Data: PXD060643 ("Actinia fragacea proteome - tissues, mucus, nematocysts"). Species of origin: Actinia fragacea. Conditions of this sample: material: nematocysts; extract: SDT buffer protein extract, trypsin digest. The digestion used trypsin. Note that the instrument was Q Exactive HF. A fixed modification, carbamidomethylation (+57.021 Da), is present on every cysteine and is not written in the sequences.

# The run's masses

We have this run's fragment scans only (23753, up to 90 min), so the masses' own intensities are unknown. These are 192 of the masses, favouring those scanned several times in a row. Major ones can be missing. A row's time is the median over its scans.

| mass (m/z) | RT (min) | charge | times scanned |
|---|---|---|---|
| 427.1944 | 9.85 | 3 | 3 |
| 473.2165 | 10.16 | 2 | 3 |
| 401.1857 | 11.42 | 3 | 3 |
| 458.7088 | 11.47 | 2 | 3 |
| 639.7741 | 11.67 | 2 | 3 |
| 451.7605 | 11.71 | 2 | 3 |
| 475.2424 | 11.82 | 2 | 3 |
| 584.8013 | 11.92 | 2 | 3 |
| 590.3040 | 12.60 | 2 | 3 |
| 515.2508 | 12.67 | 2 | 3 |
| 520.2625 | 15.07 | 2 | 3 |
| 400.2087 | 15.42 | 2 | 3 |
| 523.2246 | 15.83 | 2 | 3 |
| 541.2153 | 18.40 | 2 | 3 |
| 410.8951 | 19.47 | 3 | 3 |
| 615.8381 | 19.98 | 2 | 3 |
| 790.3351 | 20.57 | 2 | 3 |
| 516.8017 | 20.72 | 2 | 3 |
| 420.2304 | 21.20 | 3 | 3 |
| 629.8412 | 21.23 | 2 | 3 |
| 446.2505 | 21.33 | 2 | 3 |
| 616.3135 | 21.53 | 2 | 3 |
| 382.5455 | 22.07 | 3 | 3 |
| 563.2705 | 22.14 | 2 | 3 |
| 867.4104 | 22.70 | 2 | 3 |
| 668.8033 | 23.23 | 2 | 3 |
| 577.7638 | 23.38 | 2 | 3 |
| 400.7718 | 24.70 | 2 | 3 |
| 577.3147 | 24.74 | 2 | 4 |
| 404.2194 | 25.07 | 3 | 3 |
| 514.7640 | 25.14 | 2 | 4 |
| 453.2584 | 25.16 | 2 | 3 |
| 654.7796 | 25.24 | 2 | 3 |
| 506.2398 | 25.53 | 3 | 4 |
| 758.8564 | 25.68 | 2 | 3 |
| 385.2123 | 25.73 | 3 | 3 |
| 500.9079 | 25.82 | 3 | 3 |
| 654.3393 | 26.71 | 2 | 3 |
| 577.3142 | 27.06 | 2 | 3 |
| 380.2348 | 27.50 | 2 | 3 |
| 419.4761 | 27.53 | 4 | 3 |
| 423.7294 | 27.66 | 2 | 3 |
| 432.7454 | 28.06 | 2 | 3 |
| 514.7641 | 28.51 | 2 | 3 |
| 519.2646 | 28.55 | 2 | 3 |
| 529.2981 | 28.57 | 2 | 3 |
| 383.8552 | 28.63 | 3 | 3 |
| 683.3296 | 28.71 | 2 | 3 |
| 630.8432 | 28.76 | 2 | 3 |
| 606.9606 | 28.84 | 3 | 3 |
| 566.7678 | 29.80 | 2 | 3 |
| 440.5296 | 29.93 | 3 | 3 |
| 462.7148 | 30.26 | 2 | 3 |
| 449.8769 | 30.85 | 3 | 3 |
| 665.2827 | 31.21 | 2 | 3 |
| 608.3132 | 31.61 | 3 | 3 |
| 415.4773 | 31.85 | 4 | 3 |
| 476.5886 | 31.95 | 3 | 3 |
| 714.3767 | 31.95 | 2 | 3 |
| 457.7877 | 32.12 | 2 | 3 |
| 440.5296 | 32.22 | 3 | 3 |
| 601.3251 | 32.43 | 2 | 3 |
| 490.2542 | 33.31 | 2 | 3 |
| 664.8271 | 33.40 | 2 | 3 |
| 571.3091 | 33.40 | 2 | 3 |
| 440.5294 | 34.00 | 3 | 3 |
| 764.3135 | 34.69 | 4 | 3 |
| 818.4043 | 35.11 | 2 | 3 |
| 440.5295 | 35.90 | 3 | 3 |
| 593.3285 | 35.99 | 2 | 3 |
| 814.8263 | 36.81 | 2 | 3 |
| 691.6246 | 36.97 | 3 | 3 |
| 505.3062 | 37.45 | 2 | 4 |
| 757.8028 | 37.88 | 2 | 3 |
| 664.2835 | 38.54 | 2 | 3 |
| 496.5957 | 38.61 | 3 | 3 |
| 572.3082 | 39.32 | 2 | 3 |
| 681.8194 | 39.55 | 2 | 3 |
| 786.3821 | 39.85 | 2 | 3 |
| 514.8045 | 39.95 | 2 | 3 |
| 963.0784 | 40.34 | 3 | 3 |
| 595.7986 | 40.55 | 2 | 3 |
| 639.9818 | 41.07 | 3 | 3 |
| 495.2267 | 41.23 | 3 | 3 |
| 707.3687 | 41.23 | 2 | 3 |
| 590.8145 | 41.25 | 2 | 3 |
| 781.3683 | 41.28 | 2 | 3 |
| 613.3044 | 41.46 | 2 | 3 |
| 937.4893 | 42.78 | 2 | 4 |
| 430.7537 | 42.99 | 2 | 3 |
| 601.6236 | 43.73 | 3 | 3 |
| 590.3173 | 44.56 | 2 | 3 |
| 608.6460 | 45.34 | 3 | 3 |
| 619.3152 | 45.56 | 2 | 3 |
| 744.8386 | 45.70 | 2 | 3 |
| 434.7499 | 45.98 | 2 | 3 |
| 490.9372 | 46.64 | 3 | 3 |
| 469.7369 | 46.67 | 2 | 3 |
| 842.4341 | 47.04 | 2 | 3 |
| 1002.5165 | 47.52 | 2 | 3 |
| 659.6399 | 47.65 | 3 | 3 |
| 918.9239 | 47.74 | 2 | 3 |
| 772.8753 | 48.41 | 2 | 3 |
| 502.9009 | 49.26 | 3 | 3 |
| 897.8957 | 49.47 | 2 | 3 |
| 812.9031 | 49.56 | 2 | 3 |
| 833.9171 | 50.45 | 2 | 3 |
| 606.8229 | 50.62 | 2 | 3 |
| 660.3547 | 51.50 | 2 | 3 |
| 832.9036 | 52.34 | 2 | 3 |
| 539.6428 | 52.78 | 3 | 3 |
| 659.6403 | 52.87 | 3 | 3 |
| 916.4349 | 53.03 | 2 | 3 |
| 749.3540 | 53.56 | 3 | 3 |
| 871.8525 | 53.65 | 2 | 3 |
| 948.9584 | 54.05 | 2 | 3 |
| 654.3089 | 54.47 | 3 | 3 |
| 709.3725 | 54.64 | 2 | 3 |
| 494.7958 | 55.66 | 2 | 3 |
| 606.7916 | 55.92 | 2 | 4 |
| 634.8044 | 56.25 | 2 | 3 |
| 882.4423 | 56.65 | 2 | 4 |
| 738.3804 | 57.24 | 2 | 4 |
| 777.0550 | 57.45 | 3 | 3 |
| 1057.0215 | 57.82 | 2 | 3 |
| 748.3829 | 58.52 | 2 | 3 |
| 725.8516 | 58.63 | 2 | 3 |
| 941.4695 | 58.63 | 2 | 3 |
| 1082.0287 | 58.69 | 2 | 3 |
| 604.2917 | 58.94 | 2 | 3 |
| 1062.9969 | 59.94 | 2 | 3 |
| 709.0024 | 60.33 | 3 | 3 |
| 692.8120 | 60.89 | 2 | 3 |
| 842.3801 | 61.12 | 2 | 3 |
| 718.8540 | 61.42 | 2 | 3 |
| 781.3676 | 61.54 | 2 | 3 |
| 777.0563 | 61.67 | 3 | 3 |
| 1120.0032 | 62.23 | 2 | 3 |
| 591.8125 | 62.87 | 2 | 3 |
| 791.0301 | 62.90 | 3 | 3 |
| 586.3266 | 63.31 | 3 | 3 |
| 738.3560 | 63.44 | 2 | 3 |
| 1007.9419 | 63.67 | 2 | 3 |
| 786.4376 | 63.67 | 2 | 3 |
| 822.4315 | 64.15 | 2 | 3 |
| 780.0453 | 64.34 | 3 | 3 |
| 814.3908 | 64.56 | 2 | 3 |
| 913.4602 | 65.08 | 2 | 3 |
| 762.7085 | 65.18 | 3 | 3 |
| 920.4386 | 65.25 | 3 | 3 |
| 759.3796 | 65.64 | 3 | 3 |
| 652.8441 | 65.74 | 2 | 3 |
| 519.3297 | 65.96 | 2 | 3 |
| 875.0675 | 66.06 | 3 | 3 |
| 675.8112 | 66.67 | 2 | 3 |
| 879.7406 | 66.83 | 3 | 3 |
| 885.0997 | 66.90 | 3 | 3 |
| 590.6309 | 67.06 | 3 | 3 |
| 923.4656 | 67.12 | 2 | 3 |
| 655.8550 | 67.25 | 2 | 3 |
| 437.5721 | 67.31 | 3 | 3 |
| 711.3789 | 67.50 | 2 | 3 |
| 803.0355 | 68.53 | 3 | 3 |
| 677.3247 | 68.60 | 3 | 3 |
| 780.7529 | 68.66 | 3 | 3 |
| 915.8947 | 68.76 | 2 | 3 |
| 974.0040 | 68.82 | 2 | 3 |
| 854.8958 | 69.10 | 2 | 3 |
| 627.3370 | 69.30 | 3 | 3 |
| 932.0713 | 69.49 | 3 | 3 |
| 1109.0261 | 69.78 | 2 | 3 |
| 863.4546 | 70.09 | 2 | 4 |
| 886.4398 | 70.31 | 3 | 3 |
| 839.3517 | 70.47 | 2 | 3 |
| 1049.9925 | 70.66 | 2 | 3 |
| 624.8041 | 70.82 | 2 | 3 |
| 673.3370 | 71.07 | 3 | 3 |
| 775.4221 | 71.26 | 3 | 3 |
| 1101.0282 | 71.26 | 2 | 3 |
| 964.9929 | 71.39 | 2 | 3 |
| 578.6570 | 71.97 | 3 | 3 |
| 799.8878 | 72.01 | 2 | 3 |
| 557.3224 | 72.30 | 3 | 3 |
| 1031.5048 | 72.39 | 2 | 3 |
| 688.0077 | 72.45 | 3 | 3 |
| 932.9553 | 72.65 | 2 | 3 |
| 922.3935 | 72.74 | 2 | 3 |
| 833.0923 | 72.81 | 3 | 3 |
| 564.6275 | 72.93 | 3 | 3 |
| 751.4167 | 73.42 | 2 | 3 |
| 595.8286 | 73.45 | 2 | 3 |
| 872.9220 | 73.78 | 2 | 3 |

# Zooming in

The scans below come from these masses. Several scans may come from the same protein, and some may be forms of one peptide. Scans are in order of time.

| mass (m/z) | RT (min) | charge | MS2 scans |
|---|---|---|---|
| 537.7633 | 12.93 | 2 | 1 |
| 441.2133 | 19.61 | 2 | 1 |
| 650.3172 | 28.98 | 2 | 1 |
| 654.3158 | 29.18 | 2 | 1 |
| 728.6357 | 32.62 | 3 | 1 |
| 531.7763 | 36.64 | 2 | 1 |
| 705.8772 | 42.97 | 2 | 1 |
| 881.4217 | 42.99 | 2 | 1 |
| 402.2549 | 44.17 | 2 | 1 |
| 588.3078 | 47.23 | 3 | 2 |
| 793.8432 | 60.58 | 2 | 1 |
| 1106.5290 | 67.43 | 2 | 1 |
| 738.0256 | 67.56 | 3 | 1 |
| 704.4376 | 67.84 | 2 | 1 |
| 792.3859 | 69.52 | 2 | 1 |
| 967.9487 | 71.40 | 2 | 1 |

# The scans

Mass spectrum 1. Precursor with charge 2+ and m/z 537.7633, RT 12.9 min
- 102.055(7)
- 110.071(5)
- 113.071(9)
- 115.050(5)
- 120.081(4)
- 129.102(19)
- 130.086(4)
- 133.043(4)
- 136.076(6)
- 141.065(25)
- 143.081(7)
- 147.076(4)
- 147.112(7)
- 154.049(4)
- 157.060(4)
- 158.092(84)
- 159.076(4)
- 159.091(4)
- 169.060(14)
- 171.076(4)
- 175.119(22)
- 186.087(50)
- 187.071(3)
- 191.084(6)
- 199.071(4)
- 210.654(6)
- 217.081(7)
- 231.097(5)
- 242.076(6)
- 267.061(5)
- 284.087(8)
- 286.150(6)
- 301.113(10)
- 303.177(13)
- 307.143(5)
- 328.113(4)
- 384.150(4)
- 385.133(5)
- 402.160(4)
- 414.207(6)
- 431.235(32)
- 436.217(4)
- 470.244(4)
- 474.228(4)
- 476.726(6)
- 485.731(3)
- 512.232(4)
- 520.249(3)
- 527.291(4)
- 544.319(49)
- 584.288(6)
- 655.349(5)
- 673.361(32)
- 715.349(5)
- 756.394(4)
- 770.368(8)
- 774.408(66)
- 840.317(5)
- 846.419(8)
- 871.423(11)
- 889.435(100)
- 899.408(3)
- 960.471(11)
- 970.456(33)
Peak assignments:
y(7) 889.44
a(2) 158.09
y(6) 774.41
b(2) 186.09
y(4) 544.32
y(5) 673.36
y(3) 431.24
y(1) 175.12
b(2)-NH3 169.06
y(2) 303.18
y(7)-H2O 871.42
y(8) 960.47
b(3) 301.11
b(3)-NH3 284.09
immonium E 102.06
DT internal 217.08
y(2)-NH3 286.15
y(3)-NH3 414.21
b(4)-NH3 385.13
TE internal 231.10
y(5)-H2O 655.35
AD-CO internal 159.08
DT-H2O internal 199.07
y(4)-NH3 527.29
y(6)-H2O 756.39
b(4)-H2O 384.15
y(7)-H2O++ 436.22
b(4) 402.16
AD internal 187.07
Likeliest peptide: NADTEIQQR 99%
From: AP-2 complex subunit alpha (LOC116302853, A0A6P8IMR0, Actinia tenebrosa)

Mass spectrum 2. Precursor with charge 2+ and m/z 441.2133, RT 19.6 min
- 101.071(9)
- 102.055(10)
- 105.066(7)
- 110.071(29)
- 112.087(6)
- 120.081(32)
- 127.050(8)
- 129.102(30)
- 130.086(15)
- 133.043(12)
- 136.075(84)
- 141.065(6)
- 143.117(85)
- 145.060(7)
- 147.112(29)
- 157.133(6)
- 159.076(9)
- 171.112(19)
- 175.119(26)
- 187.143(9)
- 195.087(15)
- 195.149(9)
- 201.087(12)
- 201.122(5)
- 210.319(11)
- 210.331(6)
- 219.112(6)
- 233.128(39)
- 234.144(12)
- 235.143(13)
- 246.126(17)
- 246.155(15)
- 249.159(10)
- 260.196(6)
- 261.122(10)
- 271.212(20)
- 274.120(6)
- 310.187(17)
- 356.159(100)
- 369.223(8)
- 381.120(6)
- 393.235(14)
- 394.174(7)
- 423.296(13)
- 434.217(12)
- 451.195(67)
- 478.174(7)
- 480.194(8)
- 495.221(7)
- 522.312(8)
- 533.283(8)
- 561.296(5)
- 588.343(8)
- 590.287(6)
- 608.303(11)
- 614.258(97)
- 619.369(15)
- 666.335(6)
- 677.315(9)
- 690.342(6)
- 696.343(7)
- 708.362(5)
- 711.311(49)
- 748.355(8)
Peak assignments:
y(6)++ 356.16
y(5) 614.26
a(2) 143.12
immonium Y 136.08
y(4) 451.20
y(6) 711.31
PY-CO internal 233.13
y(1)-H2O 129.10
y(1) 147.11
b(2) 171.11
y(1)-NH3 130.09
immonium C(cam) 133.04
y(2) 234.14
PY internal 261.12
y(3) 394.17
PYGC internal 478.17
YGC internal 381.12
Likeliest peptide: GLPYGCSK 99%
From: Heterogeneous nuclear ribonucleoprotein F-like isoform X1 (LOC116303941, A0A6P8IT77, Actinia tenebrosa)

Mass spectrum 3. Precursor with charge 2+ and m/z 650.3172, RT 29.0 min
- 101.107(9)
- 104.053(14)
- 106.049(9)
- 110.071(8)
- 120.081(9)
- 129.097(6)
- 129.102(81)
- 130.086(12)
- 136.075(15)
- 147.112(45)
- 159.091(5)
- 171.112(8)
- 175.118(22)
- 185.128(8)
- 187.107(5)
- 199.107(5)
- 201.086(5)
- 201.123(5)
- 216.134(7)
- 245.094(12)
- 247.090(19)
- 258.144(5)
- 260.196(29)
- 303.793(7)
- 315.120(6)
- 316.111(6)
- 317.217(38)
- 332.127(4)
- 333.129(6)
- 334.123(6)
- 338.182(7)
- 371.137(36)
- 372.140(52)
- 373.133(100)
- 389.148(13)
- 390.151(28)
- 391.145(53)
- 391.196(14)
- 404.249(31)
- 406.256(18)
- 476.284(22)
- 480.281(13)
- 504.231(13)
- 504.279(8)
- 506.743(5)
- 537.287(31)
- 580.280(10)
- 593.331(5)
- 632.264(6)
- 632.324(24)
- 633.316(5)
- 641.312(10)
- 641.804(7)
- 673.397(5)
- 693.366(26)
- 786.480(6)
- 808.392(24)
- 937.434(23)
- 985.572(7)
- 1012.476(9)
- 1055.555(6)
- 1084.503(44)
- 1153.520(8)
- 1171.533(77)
Peak assignments:
y(9) 1171.53
y(8) 1084.50
y(5) 693.37
y(6) 808.39
y(7) 937.43
y(1) 175.12
immonium Y 136.08
precursor-H2O++ 641.31
y(4) 580.28
a(1) 101.11
immonium F 120.08
y(9)-H2O 1153.52
b(2) 216.13
precursor-NH3++ 641.80
y(2) 338.18
b(2)-NH3 199.11
Likeliest peptide: KSFEDINQYR 99%
From: small monomeric GTPase (LOC116286412, A0A6P8GX05, Actinia tenebrosa)

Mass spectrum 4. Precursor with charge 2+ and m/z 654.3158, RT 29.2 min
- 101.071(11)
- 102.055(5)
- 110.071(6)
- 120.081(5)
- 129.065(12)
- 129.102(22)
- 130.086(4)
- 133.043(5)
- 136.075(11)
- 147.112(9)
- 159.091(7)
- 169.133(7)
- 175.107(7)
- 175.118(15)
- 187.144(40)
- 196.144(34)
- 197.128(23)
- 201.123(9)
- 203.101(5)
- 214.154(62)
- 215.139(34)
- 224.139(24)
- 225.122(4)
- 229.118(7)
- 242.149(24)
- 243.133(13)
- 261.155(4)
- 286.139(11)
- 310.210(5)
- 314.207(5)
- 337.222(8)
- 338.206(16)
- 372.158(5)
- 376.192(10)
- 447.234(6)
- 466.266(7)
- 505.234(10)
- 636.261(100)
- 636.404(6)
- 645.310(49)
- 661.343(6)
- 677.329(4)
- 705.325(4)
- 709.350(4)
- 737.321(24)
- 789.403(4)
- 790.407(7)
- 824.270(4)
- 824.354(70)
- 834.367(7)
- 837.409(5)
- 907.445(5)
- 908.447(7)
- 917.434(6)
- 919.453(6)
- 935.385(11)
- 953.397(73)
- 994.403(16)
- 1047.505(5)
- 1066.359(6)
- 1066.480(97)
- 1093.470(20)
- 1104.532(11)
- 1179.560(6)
Peak assignments:
y(9) 1066.48
y(8) 953.40
y(7) 824.35
a(2) 214.15
precursor-H2O++ 645.31
IE-CO internal 215.14
b(2) 242.15
b(2)-H2O 224.14
y(6) 737.32
b(3)-NH3 338.21
y(1) 175.12
IE internal 243.13
y(8)-H2O 935.39
a(1) 101.07
y(4) 505.23
y(3) 376.19
b(3)-H2O 337.22
b(4)-H2O 466.27
y(10) 1179.56
immonium E 102.06
b(2)-NH3 225.12
Likeliest peptide: QIIESTMENSR 99%
From: FERM, ARHGEF and pleckstrin domain-containing protein 1-like (LOC116291639, A0A6P8HFU6, Actinia tenebrosa)

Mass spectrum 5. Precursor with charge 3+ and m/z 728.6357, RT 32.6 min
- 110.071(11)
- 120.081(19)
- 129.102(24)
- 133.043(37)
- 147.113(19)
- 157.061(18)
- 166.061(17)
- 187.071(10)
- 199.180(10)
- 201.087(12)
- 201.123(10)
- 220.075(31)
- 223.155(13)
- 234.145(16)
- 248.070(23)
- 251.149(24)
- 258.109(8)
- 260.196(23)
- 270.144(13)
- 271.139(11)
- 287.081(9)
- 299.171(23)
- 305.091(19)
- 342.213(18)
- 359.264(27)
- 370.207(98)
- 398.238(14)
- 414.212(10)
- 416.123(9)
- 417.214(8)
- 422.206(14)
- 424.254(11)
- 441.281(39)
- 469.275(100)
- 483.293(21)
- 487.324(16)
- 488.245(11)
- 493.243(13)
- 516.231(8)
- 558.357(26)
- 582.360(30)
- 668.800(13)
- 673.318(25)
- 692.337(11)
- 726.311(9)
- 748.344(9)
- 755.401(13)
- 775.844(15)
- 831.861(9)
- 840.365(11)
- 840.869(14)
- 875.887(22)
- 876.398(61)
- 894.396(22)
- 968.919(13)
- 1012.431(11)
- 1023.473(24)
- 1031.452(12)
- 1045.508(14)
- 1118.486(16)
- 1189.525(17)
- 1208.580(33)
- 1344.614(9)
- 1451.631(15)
Peak assignments:
a(1) 133.04
a(2) 220.08
y(1)-H2O 129.10
b(2) 248.07
y(9) 894.40
y(17)++ 875.89
immonium F 120.08
y(1) 147.11
b(3) 305.09
y(12) 1189.53
y(11) 1118.49
y(2) 234.15
y(14) 1451.63
y(15)++ 775.84
y(16)++ isotope 840.87
y(4) 422.21
y(19)++ 968.92
y(5) 493.24
y(13)++ 668.80
y(10) 1031.45
AQA internal 271.14
y(7) 692.34
y(20)++ 1012.43
immonium H 110.07
y(16)++ 840.37
y(14)++ 726.31
b(3)-H2O 287.08
y(16)-NH3++ 831.86
b(4)-H2O 416.12
y(10)++ 516.23
GEA internal 258.11
Likeliest peptide: CSGEAEVDFASHSDAQAGMSK 99%
From: Heterogeneous nuclear ribonucleoprotein F-like isoform X1 (LOC116303941, A0A6P8IT77, Actinia tenebrosa)

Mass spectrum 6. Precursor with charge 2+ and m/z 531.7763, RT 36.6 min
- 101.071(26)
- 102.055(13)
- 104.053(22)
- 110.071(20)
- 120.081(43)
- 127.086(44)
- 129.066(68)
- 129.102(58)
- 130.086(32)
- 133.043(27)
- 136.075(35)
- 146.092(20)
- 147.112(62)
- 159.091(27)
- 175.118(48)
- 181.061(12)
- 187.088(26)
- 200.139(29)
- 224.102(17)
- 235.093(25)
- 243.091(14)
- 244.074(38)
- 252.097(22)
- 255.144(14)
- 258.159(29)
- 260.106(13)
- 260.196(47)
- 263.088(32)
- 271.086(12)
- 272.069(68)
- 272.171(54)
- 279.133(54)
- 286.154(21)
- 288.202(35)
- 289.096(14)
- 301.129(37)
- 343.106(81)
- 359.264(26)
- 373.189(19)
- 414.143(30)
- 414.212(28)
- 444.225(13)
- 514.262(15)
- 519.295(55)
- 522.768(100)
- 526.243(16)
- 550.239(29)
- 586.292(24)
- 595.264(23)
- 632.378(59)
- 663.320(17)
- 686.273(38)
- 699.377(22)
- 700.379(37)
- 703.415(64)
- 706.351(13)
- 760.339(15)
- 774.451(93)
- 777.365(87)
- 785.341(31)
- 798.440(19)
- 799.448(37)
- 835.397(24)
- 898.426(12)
Peak assignments:
precursor-H2O++ 522.77
y(7) 774.45
b(3)-NH3 343.11
b(2)-NH3 272.07
y(6) 703.42
y(1) 147.11
y(5) 632.38
y(1)-H2O 129.10
y(4) 519.30
y(2) 260.20
b(6)-H2O 686.27
y(1)-NH3 130.09
b(7)-H2O 785.34
b(4)-NH3 414.14
immonium C(cam) 133.04
y(3) 359.26
a(1) 101.07
LCV internal 373.19
b(5)-H2O 526.24
b(2) 289.10
ALCV internal 444.23
b(8)-H2O 898.43
b(2)-H2O 271.09
Likeliest peptide: QCAALCVLK 99%
From: AP-2 complex subunit alpha (LOC116302853, A0A6P8IMR0, Actinia tenebrosa)

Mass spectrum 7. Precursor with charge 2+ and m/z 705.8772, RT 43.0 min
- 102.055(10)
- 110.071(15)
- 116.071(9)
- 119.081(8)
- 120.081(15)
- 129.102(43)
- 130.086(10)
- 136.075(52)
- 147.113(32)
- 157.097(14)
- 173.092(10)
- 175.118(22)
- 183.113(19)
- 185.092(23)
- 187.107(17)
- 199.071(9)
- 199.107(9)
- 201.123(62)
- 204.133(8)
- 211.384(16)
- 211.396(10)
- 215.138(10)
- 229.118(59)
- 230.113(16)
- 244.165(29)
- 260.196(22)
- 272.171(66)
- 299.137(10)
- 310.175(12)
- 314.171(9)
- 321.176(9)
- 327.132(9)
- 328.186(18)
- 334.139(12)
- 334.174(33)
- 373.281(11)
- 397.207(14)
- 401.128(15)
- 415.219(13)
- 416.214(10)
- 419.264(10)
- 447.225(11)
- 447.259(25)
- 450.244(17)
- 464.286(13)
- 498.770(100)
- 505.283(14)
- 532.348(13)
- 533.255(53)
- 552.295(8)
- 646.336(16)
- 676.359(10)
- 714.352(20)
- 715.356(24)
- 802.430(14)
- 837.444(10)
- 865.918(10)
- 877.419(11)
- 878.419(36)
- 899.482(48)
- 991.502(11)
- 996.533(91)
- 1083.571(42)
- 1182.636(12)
Peak assignments:
y(10)++ 498.77
y(10) 996.53
a(2) 201.12
b(2) 229.12
y(5) 533.26
y(9) 899.48
y(1)-H2O 129.10
y(11) 1083.57
y(1) 147.11
SP internal 185.09
b(3) 328.19
y(9)++ 450.24
VS internal 187.11
y(6) 646.34
y(8) 802.43
b(4)-H2O 397.21
GV internal 157.10
PPGVL internal 464.29
b(4) 415.22
b(3)-H2O 310.18
y(12) 1182.64
a(1) 102.06
y(1)-NH3 130.09
y(3) 321.18
Likeliest peptide: EVVSPPGVLPDSSK 99%
From: FERM, ARHGEF and pleckstrin domain-containing protein 1-like (LOC116291639, A0A6P8HFU6, Actinia tenebrosa)

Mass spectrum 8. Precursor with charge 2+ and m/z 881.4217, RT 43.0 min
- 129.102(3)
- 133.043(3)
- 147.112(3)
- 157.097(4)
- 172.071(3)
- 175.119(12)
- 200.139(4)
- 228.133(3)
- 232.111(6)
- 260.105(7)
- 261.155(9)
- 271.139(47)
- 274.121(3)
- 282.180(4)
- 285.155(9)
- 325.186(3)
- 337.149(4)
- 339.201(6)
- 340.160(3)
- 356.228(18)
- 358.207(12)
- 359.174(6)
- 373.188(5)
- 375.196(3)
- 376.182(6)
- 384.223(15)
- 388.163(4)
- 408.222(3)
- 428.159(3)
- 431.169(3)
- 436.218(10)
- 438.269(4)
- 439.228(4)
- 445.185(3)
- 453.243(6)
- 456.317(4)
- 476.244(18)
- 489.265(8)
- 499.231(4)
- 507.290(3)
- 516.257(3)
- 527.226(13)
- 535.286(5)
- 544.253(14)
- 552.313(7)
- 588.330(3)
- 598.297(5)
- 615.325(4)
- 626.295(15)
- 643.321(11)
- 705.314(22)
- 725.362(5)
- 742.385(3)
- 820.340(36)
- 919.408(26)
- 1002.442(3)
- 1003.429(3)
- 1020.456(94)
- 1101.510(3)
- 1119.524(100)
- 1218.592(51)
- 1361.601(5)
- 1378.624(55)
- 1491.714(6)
Peak assignments:
y(10) 1119.52
y(9) 1020.46
y(12) 1378.62
y(11) 1218.59
b(3) 271.14
y(7) 820.34
y(8) 919.41
y(6) 705.31
a(4) 356.23
y(4) 476.24
b(6)-NH3 626.30
b(4) 384.22
b(5) 544.25
b(5)-NH3 527.23
y(1) 175.12
b(6) 643.32
GNL internal 285.16
CV internal 260.11
CVV internal 359.17
CV-CO internal 232.11
y(13) 1491.71
LCV internal 373.19
b(7)-NH3 725.36
y(12)-NH3 1361.60
NL-CO internal 200.14
b(2) 157.10
NLC internal 388.16
a(6) 615.33
a(5) 516.26
a(2) 129.10
y(9)-H2O 1002.44
GN internal 172.07
immonium C(cam) 133.04
y(10)-H2O 1101.51
y(9)-NH3 1003.43
NL internal 228.13
b(7) 742.39
y(3) 375.20
LC internal 274.12
GNLC internal 445.19
Likeliest peptide: VGNLCVVTVDNDTAER 99%
From: Aspartate aminotransferase (LOC116291719, A0A6P8HQA5, Actinia tenebrosa)

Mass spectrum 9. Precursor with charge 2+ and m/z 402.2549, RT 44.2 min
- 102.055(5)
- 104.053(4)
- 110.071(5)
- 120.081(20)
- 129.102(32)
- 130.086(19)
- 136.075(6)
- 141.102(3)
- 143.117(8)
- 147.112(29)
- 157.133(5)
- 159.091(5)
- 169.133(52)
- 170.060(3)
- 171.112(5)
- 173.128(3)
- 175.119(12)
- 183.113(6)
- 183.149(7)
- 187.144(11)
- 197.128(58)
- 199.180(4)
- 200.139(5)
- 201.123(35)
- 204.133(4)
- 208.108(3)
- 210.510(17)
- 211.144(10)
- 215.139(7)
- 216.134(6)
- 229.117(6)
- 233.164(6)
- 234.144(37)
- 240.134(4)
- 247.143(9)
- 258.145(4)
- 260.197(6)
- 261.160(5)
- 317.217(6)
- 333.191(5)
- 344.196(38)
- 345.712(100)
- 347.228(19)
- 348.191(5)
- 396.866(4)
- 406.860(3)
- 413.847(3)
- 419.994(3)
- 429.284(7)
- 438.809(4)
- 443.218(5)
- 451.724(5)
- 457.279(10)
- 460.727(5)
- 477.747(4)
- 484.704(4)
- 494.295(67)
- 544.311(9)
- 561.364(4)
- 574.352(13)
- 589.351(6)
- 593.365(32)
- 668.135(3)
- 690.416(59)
Peak assignments:
y(6)++ 345.71
y(4) 494.30
y(6) 690.42
PV internal 197.13
PV-CO internal 169.13
PVF internal 344.20
y(2) 234.14
LS internal 201.12
y(1)-H2O 129.10
y(5) 593.37
y(1) 147.11
immonium F 120.08
y(3) 347.23
y(1)-NH3 130.09
b(4) 457.28
b(2) 211.14
VF internal 247.14
PVFLS internal 544.31
a(4) 429.28
a(2) 183.15
FL-CO internal 233.16
y(2)-H2O 216.13
LS-H2O internal 183.11
FLS internal 348.19
FL internal 261.16
LS-CO internal 173.13
Likeliest peptide: IPVFLSK 99%
From: AP-2 complex subunit alpha (LOC116302853, A0A6P8IMR0, Actinia tenebrosa)

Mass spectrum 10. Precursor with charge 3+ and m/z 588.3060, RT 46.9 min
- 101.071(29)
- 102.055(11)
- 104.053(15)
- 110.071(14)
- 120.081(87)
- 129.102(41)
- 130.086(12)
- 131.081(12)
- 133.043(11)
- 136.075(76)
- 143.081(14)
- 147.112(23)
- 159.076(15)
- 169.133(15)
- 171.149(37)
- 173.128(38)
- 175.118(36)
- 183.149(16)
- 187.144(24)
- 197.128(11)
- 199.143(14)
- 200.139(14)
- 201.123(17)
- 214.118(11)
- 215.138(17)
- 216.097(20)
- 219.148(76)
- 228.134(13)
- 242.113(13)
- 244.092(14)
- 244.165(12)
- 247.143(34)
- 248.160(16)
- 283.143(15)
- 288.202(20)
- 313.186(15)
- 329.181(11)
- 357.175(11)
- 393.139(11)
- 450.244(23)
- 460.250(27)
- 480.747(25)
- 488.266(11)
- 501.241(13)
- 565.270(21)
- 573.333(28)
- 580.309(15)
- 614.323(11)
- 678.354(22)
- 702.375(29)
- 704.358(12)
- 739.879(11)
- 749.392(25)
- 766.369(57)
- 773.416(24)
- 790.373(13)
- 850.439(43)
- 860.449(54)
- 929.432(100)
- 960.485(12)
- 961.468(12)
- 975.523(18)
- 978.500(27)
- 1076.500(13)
Peak assignments:
immonium F 120.08
y(1) 175.12
y(2) 288.20
b(2) 143.08
y(12)++ 704.36
y(13)++ 739.88
b(3) 214.12
immonium E 102.06
Likeliest peptide: AAAAAVGSLSDREFEIR 90%
From: Clustered mitochondria protein homolog (LOC116288106, A0A6P8HDI2, Actinia tenebrosa)

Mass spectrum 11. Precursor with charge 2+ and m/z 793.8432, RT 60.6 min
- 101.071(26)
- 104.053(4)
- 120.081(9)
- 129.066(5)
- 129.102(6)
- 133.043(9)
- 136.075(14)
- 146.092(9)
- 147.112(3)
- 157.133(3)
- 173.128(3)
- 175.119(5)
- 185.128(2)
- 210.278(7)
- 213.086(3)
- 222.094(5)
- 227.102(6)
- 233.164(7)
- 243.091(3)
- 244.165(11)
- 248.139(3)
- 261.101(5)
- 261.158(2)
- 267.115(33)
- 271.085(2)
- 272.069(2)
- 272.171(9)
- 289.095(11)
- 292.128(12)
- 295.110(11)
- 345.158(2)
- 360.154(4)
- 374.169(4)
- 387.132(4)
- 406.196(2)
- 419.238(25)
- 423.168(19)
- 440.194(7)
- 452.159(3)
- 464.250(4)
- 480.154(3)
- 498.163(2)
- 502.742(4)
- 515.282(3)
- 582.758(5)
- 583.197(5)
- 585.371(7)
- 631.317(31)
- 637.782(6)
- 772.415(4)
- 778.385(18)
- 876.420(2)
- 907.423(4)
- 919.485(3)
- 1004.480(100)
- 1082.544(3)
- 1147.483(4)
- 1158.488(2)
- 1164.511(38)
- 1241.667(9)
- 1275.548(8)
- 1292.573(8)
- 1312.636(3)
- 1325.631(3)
Peak assignments:
y(8) 1004.48
y(9) 1164.51
a(2) 267.12
y(5) 631.32
immonium Q 101.07
y(3) 419.24
b(3) 423.17
y(6) 778.39
immonium Y 136.08
YQ internal 292.13
b(2) 295.11
QC internal 289.10
immonium F 120.08
immonium C(cam) 133.04
y(2) 272.17
y(10) 1292.57
y(10)-NH3 1275.55
y(10)-H2O++ 637.78
PE internal 227.10
y(1) 175.12
QC-CO internal 261.10
b(4) 583.20
y(9)++ 582.76
y(9)-NH3 1147.48
FPD internal 360.15
CPE internal 387.13
y(8)++ 502.74
immonium M 104.05
y(7) 907.42
PEF internal 374.17
PD internal 213.09
YQC internal 452.16
Likeliest peptide: MYQCPEFPDFPR 99%
From: Metalloendopeptidase (LOC116308604, A0A6P8JEU5, Actinia tenebrosa)

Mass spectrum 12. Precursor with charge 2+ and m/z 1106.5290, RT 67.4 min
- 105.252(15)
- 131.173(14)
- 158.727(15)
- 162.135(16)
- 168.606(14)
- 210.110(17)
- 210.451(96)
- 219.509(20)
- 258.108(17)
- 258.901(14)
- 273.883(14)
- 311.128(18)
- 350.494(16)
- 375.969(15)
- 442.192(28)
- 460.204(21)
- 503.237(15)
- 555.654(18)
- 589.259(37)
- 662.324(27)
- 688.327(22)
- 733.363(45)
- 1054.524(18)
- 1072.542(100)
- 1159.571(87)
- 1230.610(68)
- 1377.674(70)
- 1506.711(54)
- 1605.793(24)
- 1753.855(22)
Peak assignments:
y(10) 1072.54
y(11) 1159.57
y(13) 1377.67
y(12) 1230.61
y(14) 1506.71
y(7) 733.36
b(6)-H2O 589.26
b(5)-H2O 442.19
y(6) 662.32
y(15) 1605.79
b(7)-H2O 688.33
b(5) 460.20
y(10)-H2O 1054.52
GEA internal 258.11
Likeliest peptide: TTGEAFVEFASPEIAGQAMQK 90%
From: Heterogeneous nuclear ribonucleoprotein F-like isoform X1 (LOC116303941, A0A6P8IT77, Actinia tenebrosa)

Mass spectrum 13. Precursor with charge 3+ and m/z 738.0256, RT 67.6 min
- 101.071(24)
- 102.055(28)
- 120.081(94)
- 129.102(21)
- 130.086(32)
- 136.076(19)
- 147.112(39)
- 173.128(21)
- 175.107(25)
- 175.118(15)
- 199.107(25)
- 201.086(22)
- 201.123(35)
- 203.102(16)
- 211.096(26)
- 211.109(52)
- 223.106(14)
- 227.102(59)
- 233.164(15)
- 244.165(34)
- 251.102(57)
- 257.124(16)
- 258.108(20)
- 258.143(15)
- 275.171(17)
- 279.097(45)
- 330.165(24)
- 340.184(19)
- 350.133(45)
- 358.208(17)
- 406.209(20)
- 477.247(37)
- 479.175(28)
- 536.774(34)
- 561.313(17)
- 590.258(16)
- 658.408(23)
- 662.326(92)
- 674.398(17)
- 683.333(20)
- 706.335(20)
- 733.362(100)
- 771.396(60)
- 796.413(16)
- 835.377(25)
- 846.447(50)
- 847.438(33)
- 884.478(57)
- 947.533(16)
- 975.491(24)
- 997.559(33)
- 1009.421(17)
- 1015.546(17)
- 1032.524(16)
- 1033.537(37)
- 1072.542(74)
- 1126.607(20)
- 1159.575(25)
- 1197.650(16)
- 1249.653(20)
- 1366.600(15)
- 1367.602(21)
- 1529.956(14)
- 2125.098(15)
The same neutral mass as scan 12, in a different charge state and at about the same time. The peaks in common include that scan's y(6), y(7), y(10) and y(11).
Peak assignments:
y(7) 733.36
immonium F 120.08
y(6) 662.33
y(10) 1072.54
y(8) 846.45
y(1) 147.11
y(4) 477.25
y(10)++ 536.77
y(1)-NH3 130.09
immonium E 102.06
b(8) 835.38
y(11) 1159.58
a(2) 175.11
y(9) 975.49
immonium Q 101.07
y(1)-H2O 129.10
b(13) isotope 1367.60
GEA internal 258.11
b(7) 706.34
y(3) 406.21
PEI internal 340.18
y(2) 275.17
AGQ internal 257.12
b(2) 203.10
b(13) 1366.60
y(2)-NH3 258.14
Likeliest peptide: TTGEAFVEFASPEIAGQAMQK 99%
From: Heterogeneous nuclear ribonucleoprotein F-like isoform X1 (LOC116303941, A0A6P8IT77, Actinia tenebrosa)

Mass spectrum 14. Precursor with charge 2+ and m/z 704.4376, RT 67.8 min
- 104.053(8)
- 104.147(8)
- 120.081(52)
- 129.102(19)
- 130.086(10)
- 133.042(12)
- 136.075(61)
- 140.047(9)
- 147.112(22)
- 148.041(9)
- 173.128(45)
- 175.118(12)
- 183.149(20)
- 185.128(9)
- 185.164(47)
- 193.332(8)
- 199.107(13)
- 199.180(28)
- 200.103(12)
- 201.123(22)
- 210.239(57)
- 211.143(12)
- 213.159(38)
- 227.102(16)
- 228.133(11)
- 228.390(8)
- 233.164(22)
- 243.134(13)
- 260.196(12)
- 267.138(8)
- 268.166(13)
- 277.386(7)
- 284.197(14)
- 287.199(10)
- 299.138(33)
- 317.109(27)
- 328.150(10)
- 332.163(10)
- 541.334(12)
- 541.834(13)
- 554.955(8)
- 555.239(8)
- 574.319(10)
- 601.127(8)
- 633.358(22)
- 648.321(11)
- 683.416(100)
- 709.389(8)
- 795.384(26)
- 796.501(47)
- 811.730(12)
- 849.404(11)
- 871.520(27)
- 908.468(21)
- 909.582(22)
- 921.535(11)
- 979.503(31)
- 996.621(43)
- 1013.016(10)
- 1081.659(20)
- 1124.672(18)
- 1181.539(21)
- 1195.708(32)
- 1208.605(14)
Peak assignments:
y(6) 683.42
y(7) 796.50
a(2) 185.16
y(9) 996.62
b(2) 213.16
y(11) 1195.71
y(8) 909.58
y(10) 1124.67
b(3) 284.20
IPG internal 268.17
y(1) 175.12
Likeliest peptide: VIAQSIIPGILQR 99%
From: Clustered mitochondria protein homolog (LOC116288106, A0A6P8HDI2, Actinia tenebrosa)

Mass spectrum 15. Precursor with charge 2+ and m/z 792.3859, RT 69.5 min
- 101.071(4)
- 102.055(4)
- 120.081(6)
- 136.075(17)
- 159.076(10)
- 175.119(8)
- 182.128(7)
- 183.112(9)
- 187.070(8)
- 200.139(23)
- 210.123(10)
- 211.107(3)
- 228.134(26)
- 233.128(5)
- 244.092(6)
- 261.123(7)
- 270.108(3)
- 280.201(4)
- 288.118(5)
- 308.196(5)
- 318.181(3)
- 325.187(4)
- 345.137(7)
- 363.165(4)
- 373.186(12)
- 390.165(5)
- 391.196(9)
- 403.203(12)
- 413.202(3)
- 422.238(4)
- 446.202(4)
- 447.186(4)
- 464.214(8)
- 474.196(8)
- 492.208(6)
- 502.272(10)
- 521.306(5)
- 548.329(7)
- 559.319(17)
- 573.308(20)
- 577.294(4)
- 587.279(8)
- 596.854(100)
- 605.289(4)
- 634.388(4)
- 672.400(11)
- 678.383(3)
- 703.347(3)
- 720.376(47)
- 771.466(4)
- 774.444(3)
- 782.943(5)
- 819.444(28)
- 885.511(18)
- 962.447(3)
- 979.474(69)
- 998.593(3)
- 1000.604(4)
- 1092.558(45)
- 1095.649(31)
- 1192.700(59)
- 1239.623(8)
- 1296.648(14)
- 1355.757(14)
Peak assignments:
y(8) 979.47
y(6) 720.38
y(9) 1092.56
y(7) 819.44
y(5) 573.31
y(11) 1296.65
y(3) 403.20
LCV internal 373.19
y(4) 502.27
b(2) 159.08
a(5) 464.21
b(5)-H2O 474.20
y(1) 175.12
y(10) 1239.62
b(6)-H2O 587.28
b(4) 345.14
immonium F 120.08
b(5) 492.21
GEG internal 244.09
b(3) 288.12
a(6) 577.29
b(6) 605.29
immonium E 102.06
GFL internal 318.18
y(8)-NH3 962.45
b(3)-H2O 270.11
y(6)-NH3 703.35
Likeliest peptide: TGEGFLCVFAVNNR 99%
From: small monomeric GTPase (LOC116286412, A0A6P8GX05, Actinia tenebrosa)
Looks chimeric with: QVYPPINVLPSLSR, charge 2, m/z 791.95; its peaks: b(2) 228.13, b(3) 391.20, y(5) 559.32, y(6) 672.40, y(7) 771.47, y(8) 885.51, y(9) 998.59, y(10) 1095.65, y(11) 1192.70, y(12) 1355.76

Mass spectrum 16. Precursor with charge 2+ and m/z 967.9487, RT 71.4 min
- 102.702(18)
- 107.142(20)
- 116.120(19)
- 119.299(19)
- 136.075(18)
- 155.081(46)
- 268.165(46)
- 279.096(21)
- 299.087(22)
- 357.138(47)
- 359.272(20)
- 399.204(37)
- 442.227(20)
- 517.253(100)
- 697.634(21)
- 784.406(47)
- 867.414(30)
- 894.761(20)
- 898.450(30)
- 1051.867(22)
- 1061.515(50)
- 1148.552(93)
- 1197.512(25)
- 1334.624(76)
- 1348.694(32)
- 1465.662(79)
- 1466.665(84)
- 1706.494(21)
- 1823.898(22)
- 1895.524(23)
Peak assignments:
y(4) 517.25
y(10) 1148.55
y(12) isotope 1466.67
y(12) 1465.66
y(11) 1334.62
y(9) 1061.52
y(7) 784.41
b(4) 357.14
PG internal 155.08
PGI internal 268.17
PGIM internal 399.20
y(8) 898.45
immonium Y 136.08
Likeliest peptide: SDPGIMWSYNGPIPNMR 99%
From: Metalloendopeptidase (LOC116308604, A0A6P8JEU5, Actinia tenebrosa)

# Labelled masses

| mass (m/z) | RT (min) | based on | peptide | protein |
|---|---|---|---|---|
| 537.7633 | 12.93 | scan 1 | NADTEIQQR | AP-2 complex subunit alpha (A0A6P8IMR0) |
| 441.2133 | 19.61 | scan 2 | GLPYGCSK | Heterogeneous nuclear ribonucleoprotein F-like isoform X1 (A0A6P8IT77) |
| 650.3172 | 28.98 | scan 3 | KSFEDINQYR | small monomeric GTPase (A0A6P8GX05) |
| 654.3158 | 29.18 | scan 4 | QIIESTMENSR | FERM, ARHGEF and pleckstrin domain-containing protein 1-like (A0A6P8HFU6) |
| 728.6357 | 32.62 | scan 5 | CSGEAEVDFASHSDAQAGMSK | Heterogeneous nuclear ribonucleoprotein F-like isoform X1 (A0A6P8IT77) |
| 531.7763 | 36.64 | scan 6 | QCAALCVLK | AP-2 complex subunit alpha (A0A6P8IMR0) |
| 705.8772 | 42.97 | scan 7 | EVVSPPGVLPDSSK | FERM, ARHGEF and pleckstrin domain-containing protein 1-like (A0A6P8HFU6) |
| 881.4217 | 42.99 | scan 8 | VGNLCVVTVDNDTAER | Aspartate aminotransferase (A0A6P8HQA5) |
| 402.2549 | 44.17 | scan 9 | IPVFLSK | AP-2 complex subunit alpha (A0A6P8IMR0) |
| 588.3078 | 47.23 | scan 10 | AAAAAVGSLSDREFEIR | Clustered mitochondria protein homolog (A0A6P8HDI2) |
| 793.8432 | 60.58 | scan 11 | MYQCPEFPDFPR | Metalloendopeptidase (A0A6P8JEU5) |
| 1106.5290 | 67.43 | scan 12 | TTGEAFVEFASPEIAGQAMQK | Heterogeneous nuclear ribonucleoprotein F-like isoform X1 (A0A6P8IT77) |
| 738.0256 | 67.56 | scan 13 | TTGEAFVEFASPEIAGQAMQK | Heterogeneous nuclear ribonucleoprotein F-like isoform X1 (A0A6P8IT77) |
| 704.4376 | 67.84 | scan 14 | VIAQSIIPGILQR | Clustered mitochondria protein homolog (A0A6P8HDI2) |
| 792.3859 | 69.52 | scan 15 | TGEGFLCVFAVNNR | small monomeric GTPase (A0A6P8GX05) |
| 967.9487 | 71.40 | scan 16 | SDPGIMWSYNGPIPNMR | Metalloendopeptidase (A0A6P8JEU5) |

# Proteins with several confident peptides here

- Scans 1, 6 and 9: 3 peptides of AP-2 complex subunit alpha (LOC116302853, A0A6P8IMR0, Actinia tenebrosa). These scans cover residues 165-173, 570-578 and 821-827 of its 941 residues.
- Scans 2, 5, 12 and 13: 3 peptides of Heterogeneous nuclear ribonucleoprotein F-like isoform X1 (LOC116303941, A0A6P8IT77, Actinia tenebrosa). These scans cover residues 148-155, 182-202 and 361-381 of its 623 residues.
- Scans 3 and 15: 2 peptides of small monomeric GTPase (LOC116286412, A0A6P8GX05, Actinia tenebrosa). These scans cover residues 74-97 of its 185 residues.
- Scans 4 and 7: 2 peptides of FERM, ARHGEF and pleckstrin domain-containing protein 1-like (LOC116291639, A0A6P8HFU6, Actinia tenebrosa). These scans cover residues 332-342 and 719-732 of its 1261 residues.
- Scans 10 and 14: 2 peptides of Clustered mitochondria protein homolog (LOC116288106, A0A6P8HDI2, Actinia tenebrosa). These scans cover residues 513-525 and 740-756 of its 1310 residues.
- Scans 11 and 16: 2 peptides of Metalloendopeptidase (LOC116308604, A0A6P8JEU5, Actinia tenebrosa). These scans cover residues 273-284 and 517-533 of its 610 residues.